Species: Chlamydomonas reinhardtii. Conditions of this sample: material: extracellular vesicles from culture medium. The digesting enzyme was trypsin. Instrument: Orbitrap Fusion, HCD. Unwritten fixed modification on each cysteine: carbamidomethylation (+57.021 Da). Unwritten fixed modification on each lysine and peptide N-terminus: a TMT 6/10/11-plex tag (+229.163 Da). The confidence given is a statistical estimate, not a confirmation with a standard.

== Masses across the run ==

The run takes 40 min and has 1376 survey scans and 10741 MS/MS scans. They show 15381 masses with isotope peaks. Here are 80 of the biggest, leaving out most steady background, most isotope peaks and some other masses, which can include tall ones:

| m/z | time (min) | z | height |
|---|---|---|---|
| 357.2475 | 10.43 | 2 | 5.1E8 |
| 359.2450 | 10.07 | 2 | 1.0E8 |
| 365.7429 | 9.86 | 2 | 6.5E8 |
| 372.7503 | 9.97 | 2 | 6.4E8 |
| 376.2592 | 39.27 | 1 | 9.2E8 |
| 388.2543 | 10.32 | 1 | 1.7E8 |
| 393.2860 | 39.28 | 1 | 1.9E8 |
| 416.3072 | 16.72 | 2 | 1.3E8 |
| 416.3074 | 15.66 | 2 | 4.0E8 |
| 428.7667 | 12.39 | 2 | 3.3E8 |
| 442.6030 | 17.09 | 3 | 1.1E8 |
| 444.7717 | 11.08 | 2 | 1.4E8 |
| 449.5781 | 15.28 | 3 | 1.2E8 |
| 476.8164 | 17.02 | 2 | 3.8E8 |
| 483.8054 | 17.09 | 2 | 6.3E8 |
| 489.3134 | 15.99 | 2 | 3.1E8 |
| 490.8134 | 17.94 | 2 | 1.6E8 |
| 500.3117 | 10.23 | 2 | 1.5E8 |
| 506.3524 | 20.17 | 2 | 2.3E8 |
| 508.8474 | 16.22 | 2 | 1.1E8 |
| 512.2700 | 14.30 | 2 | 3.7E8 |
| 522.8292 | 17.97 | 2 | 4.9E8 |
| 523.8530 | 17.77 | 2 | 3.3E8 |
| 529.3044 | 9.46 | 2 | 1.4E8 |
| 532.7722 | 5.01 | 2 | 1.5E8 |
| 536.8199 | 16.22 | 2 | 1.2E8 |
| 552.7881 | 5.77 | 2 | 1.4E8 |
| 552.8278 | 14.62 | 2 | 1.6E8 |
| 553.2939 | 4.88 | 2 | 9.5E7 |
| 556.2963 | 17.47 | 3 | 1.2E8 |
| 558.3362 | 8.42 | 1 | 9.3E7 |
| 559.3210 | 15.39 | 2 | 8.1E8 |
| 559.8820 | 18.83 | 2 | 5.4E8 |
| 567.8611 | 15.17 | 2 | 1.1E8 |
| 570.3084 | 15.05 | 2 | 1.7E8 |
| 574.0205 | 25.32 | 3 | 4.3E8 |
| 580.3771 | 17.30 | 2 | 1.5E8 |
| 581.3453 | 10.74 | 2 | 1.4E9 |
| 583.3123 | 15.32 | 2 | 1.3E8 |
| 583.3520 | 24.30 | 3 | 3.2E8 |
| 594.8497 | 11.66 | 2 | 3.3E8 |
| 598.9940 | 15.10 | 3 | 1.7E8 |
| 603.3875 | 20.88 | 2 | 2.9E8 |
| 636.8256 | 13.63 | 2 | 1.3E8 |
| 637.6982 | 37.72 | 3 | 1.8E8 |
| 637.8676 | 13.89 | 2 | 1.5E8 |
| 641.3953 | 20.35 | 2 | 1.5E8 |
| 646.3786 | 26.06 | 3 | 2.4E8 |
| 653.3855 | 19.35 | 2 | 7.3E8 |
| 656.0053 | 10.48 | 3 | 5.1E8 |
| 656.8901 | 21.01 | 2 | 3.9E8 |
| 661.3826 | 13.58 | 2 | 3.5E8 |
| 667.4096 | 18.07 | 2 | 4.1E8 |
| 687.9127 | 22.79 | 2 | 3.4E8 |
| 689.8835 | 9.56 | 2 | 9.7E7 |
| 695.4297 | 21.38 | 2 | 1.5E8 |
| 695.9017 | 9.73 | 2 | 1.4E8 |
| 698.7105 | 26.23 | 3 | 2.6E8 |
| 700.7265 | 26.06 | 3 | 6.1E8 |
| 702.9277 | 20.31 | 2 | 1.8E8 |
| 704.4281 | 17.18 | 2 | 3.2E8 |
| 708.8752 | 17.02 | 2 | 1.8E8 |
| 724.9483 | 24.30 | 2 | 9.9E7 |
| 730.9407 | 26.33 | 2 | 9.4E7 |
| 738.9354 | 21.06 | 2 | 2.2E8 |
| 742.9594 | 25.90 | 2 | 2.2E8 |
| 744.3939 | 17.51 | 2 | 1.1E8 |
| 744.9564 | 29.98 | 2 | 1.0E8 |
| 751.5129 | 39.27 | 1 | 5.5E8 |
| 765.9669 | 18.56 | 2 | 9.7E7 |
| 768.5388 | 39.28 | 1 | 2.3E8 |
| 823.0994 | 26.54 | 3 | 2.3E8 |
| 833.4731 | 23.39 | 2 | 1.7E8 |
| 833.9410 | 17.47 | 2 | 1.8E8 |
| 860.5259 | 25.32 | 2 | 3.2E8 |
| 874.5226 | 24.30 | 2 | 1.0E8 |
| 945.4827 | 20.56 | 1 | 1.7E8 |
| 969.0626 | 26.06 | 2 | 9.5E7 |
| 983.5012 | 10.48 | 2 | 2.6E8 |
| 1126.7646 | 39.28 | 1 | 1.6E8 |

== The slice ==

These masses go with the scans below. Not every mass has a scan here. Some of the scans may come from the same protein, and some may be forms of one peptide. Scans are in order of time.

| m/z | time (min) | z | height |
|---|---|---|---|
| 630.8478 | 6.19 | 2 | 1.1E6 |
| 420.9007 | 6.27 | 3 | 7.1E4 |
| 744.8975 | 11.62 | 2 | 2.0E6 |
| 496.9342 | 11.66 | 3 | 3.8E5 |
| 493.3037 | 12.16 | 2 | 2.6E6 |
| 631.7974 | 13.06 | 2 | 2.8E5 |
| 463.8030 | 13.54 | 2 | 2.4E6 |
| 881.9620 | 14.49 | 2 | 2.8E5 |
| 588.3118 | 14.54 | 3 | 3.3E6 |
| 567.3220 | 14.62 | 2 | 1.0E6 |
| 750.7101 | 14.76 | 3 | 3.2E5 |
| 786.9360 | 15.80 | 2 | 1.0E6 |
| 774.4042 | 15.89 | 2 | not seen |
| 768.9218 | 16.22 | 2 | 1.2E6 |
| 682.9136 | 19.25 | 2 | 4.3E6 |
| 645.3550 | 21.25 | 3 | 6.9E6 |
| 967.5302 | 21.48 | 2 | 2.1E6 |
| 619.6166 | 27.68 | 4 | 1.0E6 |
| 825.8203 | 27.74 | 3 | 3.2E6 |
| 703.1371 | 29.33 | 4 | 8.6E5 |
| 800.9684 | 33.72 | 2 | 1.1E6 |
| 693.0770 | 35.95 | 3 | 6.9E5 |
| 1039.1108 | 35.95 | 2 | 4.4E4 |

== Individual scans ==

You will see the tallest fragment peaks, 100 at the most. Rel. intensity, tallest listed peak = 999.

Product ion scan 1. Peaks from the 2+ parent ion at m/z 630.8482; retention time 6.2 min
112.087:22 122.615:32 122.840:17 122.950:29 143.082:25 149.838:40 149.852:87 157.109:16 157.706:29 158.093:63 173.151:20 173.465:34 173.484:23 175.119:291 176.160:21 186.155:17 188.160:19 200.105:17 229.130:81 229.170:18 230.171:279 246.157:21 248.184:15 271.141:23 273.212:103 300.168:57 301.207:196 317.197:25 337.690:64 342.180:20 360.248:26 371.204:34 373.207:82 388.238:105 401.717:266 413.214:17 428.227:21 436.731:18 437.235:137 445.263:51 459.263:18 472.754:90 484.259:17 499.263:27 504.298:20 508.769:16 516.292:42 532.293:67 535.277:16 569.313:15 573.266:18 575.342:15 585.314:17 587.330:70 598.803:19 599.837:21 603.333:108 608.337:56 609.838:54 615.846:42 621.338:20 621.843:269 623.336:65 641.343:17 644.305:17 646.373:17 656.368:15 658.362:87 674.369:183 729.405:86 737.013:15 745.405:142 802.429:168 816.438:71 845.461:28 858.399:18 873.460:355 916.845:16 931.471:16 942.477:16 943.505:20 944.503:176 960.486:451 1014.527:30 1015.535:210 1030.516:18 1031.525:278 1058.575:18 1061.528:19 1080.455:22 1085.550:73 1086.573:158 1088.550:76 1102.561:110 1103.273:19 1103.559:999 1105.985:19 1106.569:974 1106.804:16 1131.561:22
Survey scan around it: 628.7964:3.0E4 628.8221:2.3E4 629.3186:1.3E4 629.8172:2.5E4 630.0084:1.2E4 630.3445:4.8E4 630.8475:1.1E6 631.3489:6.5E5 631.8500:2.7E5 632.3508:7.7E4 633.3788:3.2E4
Fragment ions: 175.119: y1 +R | 246.157: y2 +A | 317.197: y3 +A | 459.263: y5 +AA | 516.292: y6 +G | 587.330: y7 +A | 658.362: y8 +A | 729.405: y9 +A | 816.438: y10 +S | 437.235: y11^2 +G | 960.486: y12 +S | 301.207: b1 +A | 388.238: b2 +S | 445.263: b3 +G | 532.293: b4 +S | 603.333: b5 +A | 674.369: b6 +A | 745.405: b7 +A | 802.429: b8 +G | 873.460: b9 +A | 944.503: b10 +A | 1015.535: b11 +A | 1086.573: b12 +A | 157.109: y1-18 | 158.093: y1-17 | 229.130: y2-17 | 300.168: y3-17 | 371.204: y4-17 | 499.263: y6-17 | 641.343: y8-17 | 428.227: y11-18^2 | 942.477: y12-18 | 585.314: b5-18 | 656.368: b6-18 | 273.212: a1 | 360.248: a2 | 504.298: a4 | 646.373: a6 | 1058.575: a12 | 621.843: precursor-18^2 | 143.082: internal AA | 200.105: internal AAG | 271.141: internal AAAG | 112.087: Imm-R-17 | 230.171: cleaved tag
Best candidate: ASGSAAAGAAAAR
Confidence: 99%
From: non-specific serine/threonine protein kinase (CHLRE_12g544400v5, A0A2K3D6M8)

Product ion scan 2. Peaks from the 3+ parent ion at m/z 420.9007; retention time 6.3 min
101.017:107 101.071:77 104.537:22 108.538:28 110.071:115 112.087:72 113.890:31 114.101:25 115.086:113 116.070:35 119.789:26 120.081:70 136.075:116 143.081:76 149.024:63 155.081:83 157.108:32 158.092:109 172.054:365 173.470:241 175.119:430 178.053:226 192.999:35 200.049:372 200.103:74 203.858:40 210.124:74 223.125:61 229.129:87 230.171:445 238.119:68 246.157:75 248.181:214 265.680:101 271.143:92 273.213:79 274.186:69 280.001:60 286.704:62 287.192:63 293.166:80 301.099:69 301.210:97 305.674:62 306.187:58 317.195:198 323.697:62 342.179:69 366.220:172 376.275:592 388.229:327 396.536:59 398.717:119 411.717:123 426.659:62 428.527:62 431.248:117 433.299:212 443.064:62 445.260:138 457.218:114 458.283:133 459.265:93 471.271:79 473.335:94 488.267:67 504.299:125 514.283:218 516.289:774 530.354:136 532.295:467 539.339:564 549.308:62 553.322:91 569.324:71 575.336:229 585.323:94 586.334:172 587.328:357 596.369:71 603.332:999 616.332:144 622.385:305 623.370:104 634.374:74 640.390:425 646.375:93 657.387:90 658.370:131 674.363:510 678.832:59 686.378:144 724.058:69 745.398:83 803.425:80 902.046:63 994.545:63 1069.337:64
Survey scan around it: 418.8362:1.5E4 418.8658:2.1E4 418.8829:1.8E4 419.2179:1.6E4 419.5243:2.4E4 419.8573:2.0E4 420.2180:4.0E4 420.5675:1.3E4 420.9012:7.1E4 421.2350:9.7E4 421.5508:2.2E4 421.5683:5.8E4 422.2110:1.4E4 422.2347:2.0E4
The same neutral mass as scan 1, in a different charge state and at about the same time. The peaks in common include that scan's b7, y1, y2, y3, y5, y6, y7 and y8.
Fragment ions: 175.119: y1 +R | 246.157: y2 +A | 317.195: y3 +A | 388.229: y4 +A | 459.265: y5 +A | 516.289: y6 +G | 587.328: y7 +A | 658.370: y8 +A | 301.210: b1 +A | 445.260: b3 +SG | 532.295: b4 +S | 603.332: b5 +A | 674.363: b6 +A | 745.398: b7 +A | 157.108: y1-18 | 158.092: y1-17 | 229.129: y2-17 | 514.283: b4-18 | 585.323: b5-18 | 273.213: a1 | 504.299: a4 | 575.336: a5 | 646.375: a6 | 200.103: internal AAG | 112.087: Imm-R-17 | 230.171: cleaved tag
Best candidate: ASGSAAAGAAAAR
Confidence: 99%
From: non-specific serine/threonine protein kinase (CHLRE_12g544400v5, A0A2K3D6M8)

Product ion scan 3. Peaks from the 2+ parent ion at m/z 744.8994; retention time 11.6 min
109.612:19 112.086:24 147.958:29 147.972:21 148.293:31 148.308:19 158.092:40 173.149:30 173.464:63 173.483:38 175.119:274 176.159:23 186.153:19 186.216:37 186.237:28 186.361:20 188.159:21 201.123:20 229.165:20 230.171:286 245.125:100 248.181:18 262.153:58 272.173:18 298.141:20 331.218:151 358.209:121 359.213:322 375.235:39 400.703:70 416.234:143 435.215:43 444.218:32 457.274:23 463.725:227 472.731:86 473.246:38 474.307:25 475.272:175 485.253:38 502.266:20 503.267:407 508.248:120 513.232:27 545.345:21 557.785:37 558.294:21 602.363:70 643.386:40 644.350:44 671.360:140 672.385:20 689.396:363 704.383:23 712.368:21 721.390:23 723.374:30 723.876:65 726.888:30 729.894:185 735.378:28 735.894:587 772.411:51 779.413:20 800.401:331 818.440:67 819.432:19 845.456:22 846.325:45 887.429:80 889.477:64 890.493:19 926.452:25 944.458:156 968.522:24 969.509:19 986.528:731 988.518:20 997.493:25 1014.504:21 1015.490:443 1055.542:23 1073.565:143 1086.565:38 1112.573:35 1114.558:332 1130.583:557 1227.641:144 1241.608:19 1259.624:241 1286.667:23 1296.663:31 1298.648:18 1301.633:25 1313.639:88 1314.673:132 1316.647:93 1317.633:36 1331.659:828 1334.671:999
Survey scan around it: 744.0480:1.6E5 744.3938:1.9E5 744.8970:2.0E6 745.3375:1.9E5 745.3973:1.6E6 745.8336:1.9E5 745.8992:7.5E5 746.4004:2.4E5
Fragment ions: 175.119: y1 +R | 262.153: y2 +S | 375.235: y3 +L | 474.307: y4 +V | 545.345: y5 +A | 602.363: y6 +G | 689.396: y7 +S | 818.440: y8 +E | 889.477: y9 +A | 986.528: y10 +P | 1073.565: y11 +S | 1130.583: y12 +G | 359.213: b1 +E | 416.234: b2 +G | 503.267: b3 +S | 671.360: b5 +PA | 800.401: b6 +E | 887.429: b7 +S | 944.458: b8 +G | 1015.490: b9 +A | 1114.558: b10 +V | 1227.641: b11 +L | 1314.673: b12 +S | 158.092: y1-17 | 245.125: y2-17 | 358.209: y3-17 | 457.274: y4-17 | 968.522: y10-18 | 969.509: y10-17 | 1055.542: y11-18 | 1112.573: y12-18 | 485.253: b3-18 | 926.452: b8-18 | 1296.663: b12-18 | 331.218: a1 | 475.272: a3 | 772.411: a6 | 1086.565: a10 | 735.894: precursor-18^2 | 201.123: internal LS | 298.141: internal PAE | 513.232: internal PAESGA | 112.086: Imm-R-17 | 230.171: cleaved tag
Best candidate: EGSPAESGAVLSR
Confidence: 99%
From: non-specific serine/threonine protein kinase (CHLRE_12g544400v5, A0A2K3D6M8)

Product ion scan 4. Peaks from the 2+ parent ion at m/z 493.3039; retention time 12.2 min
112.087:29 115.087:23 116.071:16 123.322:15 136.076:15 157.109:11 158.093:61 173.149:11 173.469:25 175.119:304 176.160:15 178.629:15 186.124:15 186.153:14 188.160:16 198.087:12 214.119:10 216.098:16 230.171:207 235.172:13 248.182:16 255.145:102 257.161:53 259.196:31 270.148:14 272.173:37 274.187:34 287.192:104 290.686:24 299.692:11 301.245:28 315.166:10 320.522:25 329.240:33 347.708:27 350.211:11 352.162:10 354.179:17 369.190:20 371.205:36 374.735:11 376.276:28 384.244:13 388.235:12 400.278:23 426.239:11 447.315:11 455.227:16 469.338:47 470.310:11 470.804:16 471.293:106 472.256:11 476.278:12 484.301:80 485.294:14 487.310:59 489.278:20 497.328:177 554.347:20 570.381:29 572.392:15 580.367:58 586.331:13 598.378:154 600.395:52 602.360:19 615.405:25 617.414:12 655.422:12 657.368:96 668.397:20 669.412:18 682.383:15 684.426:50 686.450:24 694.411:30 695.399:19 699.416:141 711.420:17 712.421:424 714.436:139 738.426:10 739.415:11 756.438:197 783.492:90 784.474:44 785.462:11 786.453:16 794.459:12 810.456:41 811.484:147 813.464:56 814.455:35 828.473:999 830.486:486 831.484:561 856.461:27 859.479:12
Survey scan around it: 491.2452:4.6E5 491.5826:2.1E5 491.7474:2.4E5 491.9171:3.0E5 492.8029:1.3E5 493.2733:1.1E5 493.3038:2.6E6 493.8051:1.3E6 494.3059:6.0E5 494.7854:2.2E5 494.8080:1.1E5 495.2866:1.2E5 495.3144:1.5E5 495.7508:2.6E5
Fragment ions: 175.119: y1 +R | 274.187: y2 +V | 388.235: y3 +N | 489.278: y4 +T | 602.360: y5 +L | 699.416: y6 +P | 350.211: y6^2 | 287.192: b1 +G | 384.244: b2 +P | 497.328: b3 +L | 598.378: b4 +T | 712.421: b5 +N | 811.484: b6 +V | 157.109: y1-18 | 158.093: y1-17 | 257.161: y2-17 | 371.205: y3-17 | 472.256: y4-17 | 682.383: y6-17 | 580.367: b4-18 | 694.411: b5-18 | 695.399: b5-17 | 794.459: b6-17 | 259.196: a1 | 469.338: a3 | 570.381: a4 | 684.426: a5 | 783.492: a6 | 484.301: precursor-18^2 | 315.166: internal TNV | 112.087: Imm-R-17 | 230.171: cleaved tag
Best candidate: GPLTNVR
Confidence: 99%
From: ATP synthase subunit alpha (atpA, Q96550)

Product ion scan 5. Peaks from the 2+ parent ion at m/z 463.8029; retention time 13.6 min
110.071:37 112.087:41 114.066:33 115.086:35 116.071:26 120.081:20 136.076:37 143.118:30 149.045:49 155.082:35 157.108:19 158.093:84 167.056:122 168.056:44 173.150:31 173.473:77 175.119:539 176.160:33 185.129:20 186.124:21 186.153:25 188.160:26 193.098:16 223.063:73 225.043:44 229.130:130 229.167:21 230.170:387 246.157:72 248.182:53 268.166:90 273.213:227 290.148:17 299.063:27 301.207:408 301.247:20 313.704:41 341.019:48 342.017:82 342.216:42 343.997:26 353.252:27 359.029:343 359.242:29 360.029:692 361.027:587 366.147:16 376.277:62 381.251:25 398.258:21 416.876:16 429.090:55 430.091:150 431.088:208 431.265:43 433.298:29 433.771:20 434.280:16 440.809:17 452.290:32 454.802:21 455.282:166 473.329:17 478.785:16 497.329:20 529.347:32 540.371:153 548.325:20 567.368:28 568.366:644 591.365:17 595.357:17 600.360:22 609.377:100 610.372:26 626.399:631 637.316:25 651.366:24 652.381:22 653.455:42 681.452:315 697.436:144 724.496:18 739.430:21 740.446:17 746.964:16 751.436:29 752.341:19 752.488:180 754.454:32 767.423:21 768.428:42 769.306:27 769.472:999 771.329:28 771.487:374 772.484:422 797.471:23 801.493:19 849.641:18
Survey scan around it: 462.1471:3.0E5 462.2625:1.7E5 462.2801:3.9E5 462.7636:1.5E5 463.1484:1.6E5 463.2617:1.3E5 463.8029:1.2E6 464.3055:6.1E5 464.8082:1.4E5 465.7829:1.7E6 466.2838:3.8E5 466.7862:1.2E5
Fragment ions: 175.119: y1 +R | 246.157: y2 +A | 359.242: y3 +I | 529.347: y5 +GI | 626.399: y6 +P | 313.704: y6^2 | 301.207: b1 +A | 398.258: b2 +P | 455.282: b3 +G | 568.366: b4 +I | 681.452: b5 +I | 752.488: b6 +A | 157.108: y1-18 | 158.093: y1-17 | 229.130: y2-17 | 342.216: y3-17 | 609.377: y6-17 | 273.213: a1 | 540.371: a4 | 653.455: a5 | 724.496: a6 | 454.802: precursor-18^2 | 268.166: internal PGI | 381.251: internal PGII | 452.290: internal PGIIA | 112.087: Imm-R-17 | 230.170: cleaved tag
Best candidate: APGIIAR
Confidence: 95%
From: ATP synthase subunit alpha (atpA, Q96550)

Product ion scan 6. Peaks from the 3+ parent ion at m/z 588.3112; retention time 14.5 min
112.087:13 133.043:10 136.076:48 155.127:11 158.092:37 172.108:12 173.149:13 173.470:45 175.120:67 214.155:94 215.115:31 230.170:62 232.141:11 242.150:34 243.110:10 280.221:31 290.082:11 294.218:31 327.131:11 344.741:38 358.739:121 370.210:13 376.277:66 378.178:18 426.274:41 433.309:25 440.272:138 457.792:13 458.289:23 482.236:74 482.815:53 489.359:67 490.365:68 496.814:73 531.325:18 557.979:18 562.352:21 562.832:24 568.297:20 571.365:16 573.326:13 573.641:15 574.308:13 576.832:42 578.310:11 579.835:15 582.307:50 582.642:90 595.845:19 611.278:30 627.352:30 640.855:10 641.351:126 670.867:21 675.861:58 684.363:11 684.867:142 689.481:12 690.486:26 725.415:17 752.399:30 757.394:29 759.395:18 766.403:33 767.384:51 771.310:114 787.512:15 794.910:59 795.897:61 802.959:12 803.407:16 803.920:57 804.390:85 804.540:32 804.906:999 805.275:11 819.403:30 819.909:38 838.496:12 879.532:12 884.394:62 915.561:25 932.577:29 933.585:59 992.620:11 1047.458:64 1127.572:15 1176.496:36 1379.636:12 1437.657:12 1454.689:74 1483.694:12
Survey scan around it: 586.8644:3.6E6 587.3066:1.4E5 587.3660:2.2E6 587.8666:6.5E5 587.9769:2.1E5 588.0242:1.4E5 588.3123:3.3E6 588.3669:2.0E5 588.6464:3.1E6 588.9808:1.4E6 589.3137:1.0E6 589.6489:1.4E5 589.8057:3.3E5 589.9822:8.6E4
Fragment ions: 175.120: y1 +R | 232.141: y2 +G | 482.236: y4 +SY | 611.278: y5 +E | 771.310: y6 +C | 884.394: y7 +I | 1047.458: y8 +Y | 1176.496: y9 +E | 294.218: b1^2 +K | 358.739: b2^2 +E | 879.532: b3 +Y | 440.272: b3^2 | 992.620: b4 +I | 496.814: b4^2 | 576.832: b5^2 +C | 641.351: b6^2 +E | 684.867: b7^2 +S | 766.403: b8^2 +Y | 794.910: b9^2 +G | 158.092: y1-17 | 215.115: y2-17 | 378.178: y3-17 | 675.861: b7-18^2 | 757.394: b8-18^2 | 582.307: precursor-18^3 | 582.642: precursor-17^3 | 112.087: Imm-R-17 | 133.043: Imm-C(cam) | 136.076: Imm-Y | 230.170: cleaved tag
Best candidate: KEYICESYGR
Confidence: 99%
From: Ammonium transporter (CHLRE_13g569850v5, A8HSA2)

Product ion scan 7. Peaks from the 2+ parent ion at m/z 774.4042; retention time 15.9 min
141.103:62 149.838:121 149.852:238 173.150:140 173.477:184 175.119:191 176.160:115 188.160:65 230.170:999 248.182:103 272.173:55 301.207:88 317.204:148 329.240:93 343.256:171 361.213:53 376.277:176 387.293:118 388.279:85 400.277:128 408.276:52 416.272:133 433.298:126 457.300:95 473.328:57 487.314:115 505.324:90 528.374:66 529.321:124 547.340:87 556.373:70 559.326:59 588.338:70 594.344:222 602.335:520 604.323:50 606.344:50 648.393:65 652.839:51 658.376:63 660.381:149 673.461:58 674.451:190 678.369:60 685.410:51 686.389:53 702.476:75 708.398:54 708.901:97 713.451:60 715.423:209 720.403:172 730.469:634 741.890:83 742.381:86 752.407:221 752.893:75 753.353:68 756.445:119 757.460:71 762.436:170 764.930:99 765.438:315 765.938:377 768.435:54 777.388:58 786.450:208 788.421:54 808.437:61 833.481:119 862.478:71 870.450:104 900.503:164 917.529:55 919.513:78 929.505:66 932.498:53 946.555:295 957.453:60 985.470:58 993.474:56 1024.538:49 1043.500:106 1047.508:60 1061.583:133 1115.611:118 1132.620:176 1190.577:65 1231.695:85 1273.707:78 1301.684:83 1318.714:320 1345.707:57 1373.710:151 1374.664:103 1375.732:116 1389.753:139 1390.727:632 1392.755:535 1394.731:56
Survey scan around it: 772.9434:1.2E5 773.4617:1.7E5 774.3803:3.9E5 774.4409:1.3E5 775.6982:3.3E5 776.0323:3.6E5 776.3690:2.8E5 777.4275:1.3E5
Fragment ions: 376.277: y1 +K | 505.324: y2 +E | 870.450: y5 +YSD | 985.470: y6 +D | 301.207: b1 +A | 400.277: b2 +V | 678.369: b4 +YD | 1043.500: b7 +YSD | 487.314: y2-18 | 602.335: y3-18 | 230.170: cleaved tag
Best candidate: AVYDYSDEK
Confidence: 90%
From: YdbS-like PH domain-containing protein (CHLRE_08g358540v5, A0A2K3DG80)

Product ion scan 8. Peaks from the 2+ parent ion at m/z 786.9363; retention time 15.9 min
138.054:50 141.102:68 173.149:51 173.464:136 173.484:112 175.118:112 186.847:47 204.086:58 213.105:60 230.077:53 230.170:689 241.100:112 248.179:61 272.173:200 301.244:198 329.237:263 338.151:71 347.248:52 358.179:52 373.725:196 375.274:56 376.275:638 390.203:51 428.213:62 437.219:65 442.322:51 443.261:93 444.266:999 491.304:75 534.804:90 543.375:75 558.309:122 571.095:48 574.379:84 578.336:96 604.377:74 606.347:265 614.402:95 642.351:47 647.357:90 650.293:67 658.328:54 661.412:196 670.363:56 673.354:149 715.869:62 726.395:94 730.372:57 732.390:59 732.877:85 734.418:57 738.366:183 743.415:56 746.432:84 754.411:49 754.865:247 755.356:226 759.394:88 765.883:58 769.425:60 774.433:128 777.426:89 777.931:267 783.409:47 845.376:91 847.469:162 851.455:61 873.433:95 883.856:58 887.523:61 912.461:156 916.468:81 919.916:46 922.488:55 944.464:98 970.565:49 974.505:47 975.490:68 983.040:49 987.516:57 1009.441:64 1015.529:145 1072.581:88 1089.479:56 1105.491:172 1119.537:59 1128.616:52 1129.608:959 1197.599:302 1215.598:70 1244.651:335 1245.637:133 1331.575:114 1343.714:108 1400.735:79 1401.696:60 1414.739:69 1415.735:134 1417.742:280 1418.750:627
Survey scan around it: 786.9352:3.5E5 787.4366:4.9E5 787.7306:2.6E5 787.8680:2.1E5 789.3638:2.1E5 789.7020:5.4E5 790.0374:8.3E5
Fragment ions: none made
Best candidate: no peptide assigned

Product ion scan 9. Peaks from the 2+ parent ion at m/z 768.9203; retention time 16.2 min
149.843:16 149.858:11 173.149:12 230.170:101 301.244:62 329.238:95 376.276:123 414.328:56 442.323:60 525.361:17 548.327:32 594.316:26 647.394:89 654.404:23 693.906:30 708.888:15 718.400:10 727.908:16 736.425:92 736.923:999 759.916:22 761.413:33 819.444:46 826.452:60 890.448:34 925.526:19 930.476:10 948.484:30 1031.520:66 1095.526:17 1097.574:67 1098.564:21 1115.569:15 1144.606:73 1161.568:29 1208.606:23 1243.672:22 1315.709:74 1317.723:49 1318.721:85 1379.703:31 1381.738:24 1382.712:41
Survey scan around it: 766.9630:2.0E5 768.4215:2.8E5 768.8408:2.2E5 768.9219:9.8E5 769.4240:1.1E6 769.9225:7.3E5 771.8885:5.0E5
Fragment ions: 376.276: y1 +K | 548.327: y3 +GD | 647.394: y4 +V | 819.444: y6 +GD | 948.484: y7 +E | 1095.526: y8 +M(ox) | 1208.606: y9 +I | 329.238: b1 +V | 442.323: b2 +I | 718.400: b4 +M(ox)E | 890.448: b6 +GD | 1161.568: b9 +VGD | 930.476: y7-18 | 1031.520: y8-64 | 1144.606: y9-64 | 525.361: b3-64 | 654.404: b4-64 | 826.452: b6-64 | 925.526: b7-64 | 1097.574: b9-64 | 301.244: a1 | 414.328: a2 | 736.923: precursor-64^2 | 759.916: precursor-18^2 | 230.170: cleaved tag
Best candidate: VIM(ox)EGDVGDK
Confidence: 99%
From: cGMP-dependent protein kinase (CHLRE_12g493250v5, A8JDQ7)

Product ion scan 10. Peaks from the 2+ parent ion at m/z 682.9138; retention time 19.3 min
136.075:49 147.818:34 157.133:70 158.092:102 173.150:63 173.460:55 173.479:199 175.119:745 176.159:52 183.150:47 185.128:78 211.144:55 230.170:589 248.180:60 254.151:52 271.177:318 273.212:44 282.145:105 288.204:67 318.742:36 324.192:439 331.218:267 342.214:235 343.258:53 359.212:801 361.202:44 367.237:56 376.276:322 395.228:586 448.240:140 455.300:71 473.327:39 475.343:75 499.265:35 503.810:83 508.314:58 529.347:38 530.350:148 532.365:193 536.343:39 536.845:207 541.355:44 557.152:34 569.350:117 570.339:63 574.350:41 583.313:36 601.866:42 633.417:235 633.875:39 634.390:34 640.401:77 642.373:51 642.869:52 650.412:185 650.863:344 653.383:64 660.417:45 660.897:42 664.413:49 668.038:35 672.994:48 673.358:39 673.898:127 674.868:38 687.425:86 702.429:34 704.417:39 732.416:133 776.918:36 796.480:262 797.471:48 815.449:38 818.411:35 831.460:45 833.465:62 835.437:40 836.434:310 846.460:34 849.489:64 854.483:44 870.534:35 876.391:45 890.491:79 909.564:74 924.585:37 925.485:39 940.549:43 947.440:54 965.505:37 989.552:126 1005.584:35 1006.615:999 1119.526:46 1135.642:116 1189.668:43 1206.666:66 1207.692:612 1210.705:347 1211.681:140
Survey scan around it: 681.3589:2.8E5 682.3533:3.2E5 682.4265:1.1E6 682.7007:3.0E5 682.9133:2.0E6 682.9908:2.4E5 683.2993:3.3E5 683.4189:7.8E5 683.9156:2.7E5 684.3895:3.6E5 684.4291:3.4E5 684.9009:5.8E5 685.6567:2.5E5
Fragment ions: 376.276: y1 +K | 475.343: y2 +V | 532.365: y3 +G | 633.417: y4 +T | 796.480: y5 +Y | 909.564: y6 +L | 1006.615: y7 +P | 503.810: y7^2 | 359.212: b1 +E | 569.350: b3 +PL | 732.416: b4 +Y | 833.465: b5 +T | 890.491: b6 +G | 989.552: b7 +V | 815.449: b5-18 | 331.218: a1 | 541.355: a3 | 704.417: a4 | 673.898: precursor-18^2 | 136.075: Imm-Y | 230.170: cleaved tag
Best candidate: EPLYTGVK
Confidence: 99%
From: ATP synthase subunit alpha (atpA, Q96550)

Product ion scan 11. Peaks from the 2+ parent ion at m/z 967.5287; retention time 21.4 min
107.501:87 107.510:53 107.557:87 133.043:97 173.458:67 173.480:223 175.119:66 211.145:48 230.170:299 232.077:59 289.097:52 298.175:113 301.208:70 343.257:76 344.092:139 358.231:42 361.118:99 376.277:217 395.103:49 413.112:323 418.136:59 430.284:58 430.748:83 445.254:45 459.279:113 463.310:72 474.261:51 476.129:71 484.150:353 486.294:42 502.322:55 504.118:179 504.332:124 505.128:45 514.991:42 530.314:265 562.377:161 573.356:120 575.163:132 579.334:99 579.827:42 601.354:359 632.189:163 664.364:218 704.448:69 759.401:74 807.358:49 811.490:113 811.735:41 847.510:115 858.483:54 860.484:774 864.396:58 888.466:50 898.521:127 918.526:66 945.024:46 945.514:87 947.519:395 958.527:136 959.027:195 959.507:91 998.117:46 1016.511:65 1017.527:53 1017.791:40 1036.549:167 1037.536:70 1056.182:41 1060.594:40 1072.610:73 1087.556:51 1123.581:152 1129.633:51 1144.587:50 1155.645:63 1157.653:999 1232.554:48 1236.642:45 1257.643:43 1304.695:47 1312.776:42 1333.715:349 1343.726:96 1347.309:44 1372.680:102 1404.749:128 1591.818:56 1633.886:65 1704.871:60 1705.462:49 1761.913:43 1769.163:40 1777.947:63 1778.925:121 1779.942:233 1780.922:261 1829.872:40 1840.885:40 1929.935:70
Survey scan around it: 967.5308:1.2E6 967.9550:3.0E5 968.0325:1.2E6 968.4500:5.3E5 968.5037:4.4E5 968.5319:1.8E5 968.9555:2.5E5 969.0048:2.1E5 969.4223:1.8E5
Fragment ions: 376.277: y1 +K | 463.310: y2 +S | 562.377: y3 +V | 847.510: y6 +GLD | 1304.695: y10 | 1591.818: y13 +SAE | 343.257: b1 +I | 430.284: b2 +S | 759.401: b5 +AEE | 888.466: b6 +E | 1016.511: b7 +Q | 1087.556: b8 +A | 1144.587: b9 +G | 1257.643: b10 +L | 1372.680: b11 +D | 1157.653: y9-18 | 958.527: precursor-18^2 | 959.027: precursor-17^2 | 230.170: cleaved tag
Best candidate: ISAEEEQAGLDVSK
Confidence: 99%
From: Ammonium transporter (CHLRE_13g569850v5, A8HSA2)

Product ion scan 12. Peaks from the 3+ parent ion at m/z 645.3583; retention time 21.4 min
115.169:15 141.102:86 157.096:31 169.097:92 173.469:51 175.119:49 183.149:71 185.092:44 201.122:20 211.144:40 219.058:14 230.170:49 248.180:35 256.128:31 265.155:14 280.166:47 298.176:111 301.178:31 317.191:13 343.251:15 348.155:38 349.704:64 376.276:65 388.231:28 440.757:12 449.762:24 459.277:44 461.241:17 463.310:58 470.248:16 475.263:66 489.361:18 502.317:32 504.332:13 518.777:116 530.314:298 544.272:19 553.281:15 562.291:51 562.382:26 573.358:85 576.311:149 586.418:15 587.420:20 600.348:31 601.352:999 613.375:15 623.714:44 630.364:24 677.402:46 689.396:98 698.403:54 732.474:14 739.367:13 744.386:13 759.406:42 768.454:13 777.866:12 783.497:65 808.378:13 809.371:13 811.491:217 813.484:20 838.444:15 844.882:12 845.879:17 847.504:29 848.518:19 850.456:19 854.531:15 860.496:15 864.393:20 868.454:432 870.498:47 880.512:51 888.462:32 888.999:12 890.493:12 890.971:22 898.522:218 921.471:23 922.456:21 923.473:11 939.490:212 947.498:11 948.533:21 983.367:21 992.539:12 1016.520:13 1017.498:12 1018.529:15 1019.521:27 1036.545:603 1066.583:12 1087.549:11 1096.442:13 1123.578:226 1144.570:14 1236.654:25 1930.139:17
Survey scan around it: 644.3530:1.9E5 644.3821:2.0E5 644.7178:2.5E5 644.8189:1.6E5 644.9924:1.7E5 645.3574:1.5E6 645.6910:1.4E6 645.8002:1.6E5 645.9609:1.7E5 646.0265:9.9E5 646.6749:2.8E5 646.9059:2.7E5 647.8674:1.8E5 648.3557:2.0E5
Same neutral mass as scan 11, at another charge and at about the same time. Recurring here: scan 11's b6, b7, b8, b9, y1, y2, y3 and y6.
Fragment ions: 376.276: y1 +K | 463.310: y2 +S | 562.382: y3 +V | 677.402: y4 +D | 847.504: y6 +GL | 343.251: b1 +I | 630.364: b4 +SAE | 759.406: b5 +E | 888.462: b6 +E | 1016.520: b7 +Q | 1087.549: b8 +A | 1144.570: b9 +G | 744.386: y12-17^2 | 230.170: cleaved tag
Best candidate: ISAEEEQAGLDVSK
Confidence: 90%
From: Ammonium transporter (CHLRE_13g569850v5, A8HSA2)

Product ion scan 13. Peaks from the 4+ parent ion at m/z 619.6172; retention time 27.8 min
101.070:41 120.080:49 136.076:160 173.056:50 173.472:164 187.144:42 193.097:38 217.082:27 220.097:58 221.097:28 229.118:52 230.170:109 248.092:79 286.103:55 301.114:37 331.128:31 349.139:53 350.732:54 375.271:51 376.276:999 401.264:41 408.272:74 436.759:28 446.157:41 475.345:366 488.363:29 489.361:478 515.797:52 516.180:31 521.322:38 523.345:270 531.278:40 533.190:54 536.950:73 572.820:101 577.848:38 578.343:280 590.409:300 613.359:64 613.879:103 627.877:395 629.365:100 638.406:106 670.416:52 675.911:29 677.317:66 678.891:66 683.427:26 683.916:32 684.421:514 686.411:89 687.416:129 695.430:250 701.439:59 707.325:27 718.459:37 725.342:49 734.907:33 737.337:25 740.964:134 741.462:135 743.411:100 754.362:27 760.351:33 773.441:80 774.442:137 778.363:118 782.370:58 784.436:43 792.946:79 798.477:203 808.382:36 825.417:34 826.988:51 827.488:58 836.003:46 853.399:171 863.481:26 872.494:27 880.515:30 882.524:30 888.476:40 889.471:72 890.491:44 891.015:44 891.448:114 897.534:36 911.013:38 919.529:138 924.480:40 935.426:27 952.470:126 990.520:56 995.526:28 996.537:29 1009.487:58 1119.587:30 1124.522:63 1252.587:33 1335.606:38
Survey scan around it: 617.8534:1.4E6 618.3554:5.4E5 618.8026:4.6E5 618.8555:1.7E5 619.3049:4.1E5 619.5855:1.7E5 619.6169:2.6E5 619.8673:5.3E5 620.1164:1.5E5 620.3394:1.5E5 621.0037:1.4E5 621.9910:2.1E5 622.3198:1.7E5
Fragment ions: 376.276: y1 +K | 475.345: y2 +V | 638.406: y3 +Y | 695.430: y4 +G | 880.515: y6 +GQ | 408.272: b3^2 +DLK | 521.322: b5^2 +PE | 578.343: b6^2 +N | 627.877: b7^2 +V | 684.421: b8^2 +L | 740.964: b9^2 +I | 798.477: b10^2 +D | 826.988: b11^2 +G | 891.015: b12^2 +Q | 919.529: b13^2 +G | 863.481: y6-17 | 675.911: b8-17^2 | 911.013: b13-17^2 | 173.056: internal DG | 229.118: internal ID | 301.114: internal DGQ | 101.070: Imm-Q | 136.076: Imm-Y | 230.170: cleaved tag | 741.462: b9^2 M+1 | 827.488: b11^2 M+1
Best candidate: DLKPENVLIDGQGYVK
Confidence: 99%
From: cGMP-dependent protein kinase (CHLRE_12g493250v5, A8JDQ7)
Likely also present: ATCDTIVEVLNGGDATKPR, 4+, precursor 619.59. Ions: 677.317: b4 | 778.363: b5 | 891.448: b6 | 990.520: b7

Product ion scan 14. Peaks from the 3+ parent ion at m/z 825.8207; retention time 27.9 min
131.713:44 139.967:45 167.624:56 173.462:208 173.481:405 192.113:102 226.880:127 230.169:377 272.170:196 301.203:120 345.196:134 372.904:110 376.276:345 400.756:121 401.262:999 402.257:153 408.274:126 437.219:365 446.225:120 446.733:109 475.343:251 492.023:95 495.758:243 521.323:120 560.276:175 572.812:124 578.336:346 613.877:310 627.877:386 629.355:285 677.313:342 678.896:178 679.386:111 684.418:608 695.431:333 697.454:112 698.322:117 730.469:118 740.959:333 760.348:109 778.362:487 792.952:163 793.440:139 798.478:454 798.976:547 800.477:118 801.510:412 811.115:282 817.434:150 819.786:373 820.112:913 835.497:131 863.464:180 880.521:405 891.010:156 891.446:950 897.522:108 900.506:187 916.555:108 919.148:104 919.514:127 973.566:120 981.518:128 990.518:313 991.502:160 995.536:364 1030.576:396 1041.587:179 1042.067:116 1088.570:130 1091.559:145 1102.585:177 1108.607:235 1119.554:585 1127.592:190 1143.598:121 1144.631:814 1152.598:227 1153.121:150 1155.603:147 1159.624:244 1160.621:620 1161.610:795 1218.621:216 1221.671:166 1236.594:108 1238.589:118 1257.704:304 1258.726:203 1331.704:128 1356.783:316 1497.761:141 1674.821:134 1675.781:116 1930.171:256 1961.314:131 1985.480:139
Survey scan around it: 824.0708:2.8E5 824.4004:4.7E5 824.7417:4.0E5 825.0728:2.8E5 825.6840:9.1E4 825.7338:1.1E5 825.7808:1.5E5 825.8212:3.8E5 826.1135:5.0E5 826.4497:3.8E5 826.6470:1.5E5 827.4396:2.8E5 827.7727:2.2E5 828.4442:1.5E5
The same neutral mass as scan 13, at another charge and at about the same time. Shared peaks include that scan's b9^2, b10^2, b12^2, b13^2, y1, y2, y4 and y6.
Fragment ions: 376.276: y1 +K | 475.343: y2 +V | 695.431: y4 +GY | 880.521: y6 +GQ | 995.536: y7 +D | 1108.607: y8 +I | 345.196: b1 +D | 408.274: b3^2 +LK | 521.323: b5^2 +PE | 578.336: b6^2 +N | 627.877: b7^2 +V | 684.418: b8^2 +L | 740.959: b9^2 +I | 798.478: b10^2 +D | 891.010: b12^2 +GQ | 919.514: b13^2 +G | 1041.587: b15-18^2 | 1042.067: b15-17^2 | 230.169: cleaved tag | 798.976: b10^2 M+1
Best candidate: DLKPENVLIDGQGYVK
Confidence: 99%
From: cGMP-dependent protein kinase (CHLRE_12g493250v5, A8JDQ7)
Likely also present: ATCDTIVEVLNGGDATKPR, 3+, precursor 825.78. Ions: 272.170: y2 | 402.257: b2 | 677.313: b4 | 778.362: b5 | 801.510: y5 | 891.446: b6 | 973.566: y7 | 990.518: b7 | 1119.554: b8 | 1144.631: y9 | 1218.621: b9 | 1257.704: y10 | 1331.704: b10 | 1356.783: y11 | 1674.821: b14

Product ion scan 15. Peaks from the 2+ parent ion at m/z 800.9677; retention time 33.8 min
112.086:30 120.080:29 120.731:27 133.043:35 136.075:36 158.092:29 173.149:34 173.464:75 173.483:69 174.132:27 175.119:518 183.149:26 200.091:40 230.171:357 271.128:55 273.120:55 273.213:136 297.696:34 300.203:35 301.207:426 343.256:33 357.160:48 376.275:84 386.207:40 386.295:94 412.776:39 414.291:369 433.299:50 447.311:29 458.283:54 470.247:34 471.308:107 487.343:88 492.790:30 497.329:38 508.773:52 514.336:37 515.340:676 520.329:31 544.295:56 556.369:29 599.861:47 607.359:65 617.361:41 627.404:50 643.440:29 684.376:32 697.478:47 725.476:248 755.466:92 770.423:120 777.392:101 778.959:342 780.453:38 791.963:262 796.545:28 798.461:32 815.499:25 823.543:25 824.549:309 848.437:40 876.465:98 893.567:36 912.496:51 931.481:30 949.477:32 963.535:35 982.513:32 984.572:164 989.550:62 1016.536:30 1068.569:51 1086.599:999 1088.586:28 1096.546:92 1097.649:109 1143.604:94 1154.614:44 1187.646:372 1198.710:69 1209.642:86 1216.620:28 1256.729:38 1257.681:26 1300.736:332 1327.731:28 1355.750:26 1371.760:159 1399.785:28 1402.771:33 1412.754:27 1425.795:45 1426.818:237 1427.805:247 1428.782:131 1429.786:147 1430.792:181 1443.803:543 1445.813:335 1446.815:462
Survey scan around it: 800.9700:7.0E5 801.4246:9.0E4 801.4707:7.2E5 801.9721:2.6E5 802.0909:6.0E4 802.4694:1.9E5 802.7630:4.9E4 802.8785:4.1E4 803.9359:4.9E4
Fragment ions: 175.119: y1 +R | 617.361: y5 | 777.392: y6 +C | 876.465: y7 +V | 989.550: y8 +L | 1086.599: y9 +P | 1187.646: y10 +T | 1300.736: y11 +L | 301.207: b1 +A | 414.291: b2 +L | 515.340: b3 +T | 725.476: b5 +PL | 824.549: b6 +V | 984.572: b7 +C | 1097.649: b8 +L | 1198.710: b9 +T | 1426.818: b11 +LD | 158.092: y1-17 | 273.120: y2-17 | 386.207: y3-17 | 497.329: b3-18 | 273.213: a1 | 386.295: a2 | 487.343: a3 | 697.478: a5 | 796.545: a6 | 791.963: precursor-18^2 | 684.376: internal PLVCLT | 112.086: Imm-R-17 | 133.043: Imm-C(cam) | 230.171: cleaved tag
Best candidate: ALTPLVCLTLDR
Confidence: 99%
From: cGMP-dependent protein kinase (CHLRE_12g493250v5, A8JDQ7)

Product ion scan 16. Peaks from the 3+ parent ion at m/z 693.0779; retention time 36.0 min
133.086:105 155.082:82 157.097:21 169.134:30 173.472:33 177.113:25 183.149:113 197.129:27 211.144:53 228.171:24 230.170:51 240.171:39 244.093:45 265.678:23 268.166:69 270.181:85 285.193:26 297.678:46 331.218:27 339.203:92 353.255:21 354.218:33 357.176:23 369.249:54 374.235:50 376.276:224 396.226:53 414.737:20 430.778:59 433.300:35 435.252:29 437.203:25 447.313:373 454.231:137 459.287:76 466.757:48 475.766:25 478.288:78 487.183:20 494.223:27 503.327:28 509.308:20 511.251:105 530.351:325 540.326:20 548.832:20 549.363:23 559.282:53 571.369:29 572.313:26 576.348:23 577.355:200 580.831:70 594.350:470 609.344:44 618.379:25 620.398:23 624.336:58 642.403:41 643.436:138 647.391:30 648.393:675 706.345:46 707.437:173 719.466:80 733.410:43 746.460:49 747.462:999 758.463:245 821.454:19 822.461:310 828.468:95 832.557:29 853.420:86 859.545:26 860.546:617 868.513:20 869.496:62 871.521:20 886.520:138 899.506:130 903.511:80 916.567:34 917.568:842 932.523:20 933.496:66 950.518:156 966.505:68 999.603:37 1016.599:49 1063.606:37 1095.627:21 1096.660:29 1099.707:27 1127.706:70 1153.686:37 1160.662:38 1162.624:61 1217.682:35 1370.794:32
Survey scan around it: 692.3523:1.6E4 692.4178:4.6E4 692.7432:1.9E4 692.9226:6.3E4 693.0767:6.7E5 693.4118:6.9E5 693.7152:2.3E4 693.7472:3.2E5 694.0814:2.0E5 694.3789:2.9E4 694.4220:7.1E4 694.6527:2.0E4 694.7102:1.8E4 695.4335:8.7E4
Fragment ions: 376.276: y1 +K | 447.313: y2 +A | 594.350: y3 +M(ox) | 297.678: y3^2 | 707.437: y4 +I | 354.218: y4^2 | 822.461: y5 +D | 950.518: y6 +Q | 475.766: y6^2 | 1063.606: y7 +L | 1160.662: y8 +P | 580.831: y8^2 | 1217.682: y9 +G | 609.344: y9^2 | 331.218: b1 +T | 478.288: b2 +F | 577.355: b3 +V | 648.393: b4 +A | 747.462: b5 +V | 860.546: b6 +L | 917.568: b7 +G | 1127.706: b9 +PL | 1370.794: b11 +QD | 530.351: y3-64 | 265.678: y3-64^2 | 643.436: y4-64 | 758.463: y5-64 | 886.520: y6-64 | 933.496: y6-17 | 466.757: y6-18^2 | 999.603: y7-64 | 1096.660: y8-64 | 548.832: y8-64^2 | 572.313: y8-17^2 | 1153.686: y9-64 | 549.363: a3 | 620.398: a4 | 719.466: a5 | 832.557: a6 | 1099.707: a9 | 155.082: internal GP | 183.149: internal PL-28 | 211.144: internal PL | 244.093: internal QD | 268.166: internal LGP | 270.181: internal VAV | 339.203: internal PLQ | 357.176: internal LQD | 396.226: internal GPLQ | 454.231: internal PLQD | 230.170: cleaved tag
Best candidate: TFVAVLGPLQDIM(ox)AK
Confidence: 99%
From: cGMP-dependent protein kinase (CHLRE_12g493250v5, A8JDQ7)

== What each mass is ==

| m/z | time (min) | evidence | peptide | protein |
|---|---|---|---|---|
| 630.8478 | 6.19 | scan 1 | ASGSAAAGAAAAR | non-specific serine/threonine protein kinase (A0A2K3D6M8) |
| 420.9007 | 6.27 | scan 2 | ASGSAAAGAAAAR | non-specific serine/threonine protein kinase (A0A2K3D6M8) |
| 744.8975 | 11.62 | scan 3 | EGSPAESGAVLSR | non-specific serine/threonine protein kinase (A0A2K3D6M8) |
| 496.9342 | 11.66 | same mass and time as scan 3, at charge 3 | EGSPAESGAVLSR | non-specific serine/threonine protein kinase (A0A2K3D6M8) |
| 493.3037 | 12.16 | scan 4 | GPLTNVR | atpA |
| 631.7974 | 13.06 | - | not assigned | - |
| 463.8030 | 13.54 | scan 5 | APGIIAR | atpA |
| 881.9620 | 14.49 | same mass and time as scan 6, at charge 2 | KEYICESYGR | Ammonium transporter (A8HSA2) |
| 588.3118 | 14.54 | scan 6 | KEYICESYGR | Ammonium transporter (A8HSA2) |
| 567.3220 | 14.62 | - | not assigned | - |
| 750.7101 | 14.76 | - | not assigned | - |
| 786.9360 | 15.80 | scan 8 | not assigned | - |
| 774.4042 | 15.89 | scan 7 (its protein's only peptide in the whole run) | AVYDYSDEK | YdbS-like PH domain-containing protein (A0A2K3DG80) (rests on one peptide) |
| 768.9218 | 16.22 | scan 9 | VIM(ox)EGDVGDK | cGMP-dependent protein kinase (A8JDQ7) |
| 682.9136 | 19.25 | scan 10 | EPLYTGVK | atpA |
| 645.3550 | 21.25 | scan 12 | ISAEEEQAGLDVSK | Ammonium transporter (A8HSA2) |
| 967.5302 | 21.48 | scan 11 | ISAEEEQAGLDVSK | Ammonium transporter (A8HSA2) |
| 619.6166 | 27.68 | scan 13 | DLKPENVLIDGQGYVK | cGMP-dependent protein kinase (A8JDQ7) |
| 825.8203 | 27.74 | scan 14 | DLKPENVLIDGQGYVK | cGMP-dependent protein kinase (A8JDQ7) |
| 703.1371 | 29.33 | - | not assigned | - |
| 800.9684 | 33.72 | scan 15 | ALTPLVCLTLDR | cGMP-dependent protein kinase (A8JDQ7) |
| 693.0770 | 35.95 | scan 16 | TFVAVLGPLQDIM(ox)AK | cGMP-dependent protein kinase (A8JDQ7) |
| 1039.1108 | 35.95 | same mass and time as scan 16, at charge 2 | TFVAVLGPLQDIM(ox)AK | cGMP-dependent protein kinase (A8JDQ7) |

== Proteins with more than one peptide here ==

- Scans 1, 2 and 3: 2 peptides of non-specific serine/threonine protein kinase (CHLRE_12g544400v5, A0A2K3D6M8). These scans cover residues 371-383 and 741-753 of its 919 residues.
- Scans 4, 5 and 10: 3 peptides of ATP synthase subunit alpha (atpA, Q96550). These scans cover residues 182-188, 196-202 and 207-214 of its 569 residues.
- Scans 6, 11 and 12: 2 peptides of Ammonium transporter (CHLRE_13g569850v5, A8HSA2). These scans cover residues 402-411 and 463-476 of its 499 residues.
- Scans 9, 13, 14, 15 and 16: 4 peptides of cGMP-dependent protein kinase (CHLRE_12g493250v5, A8JDQ7). These scans cover residues 223-232, 276-287, 289-303 and 522-537 of its 720 residues.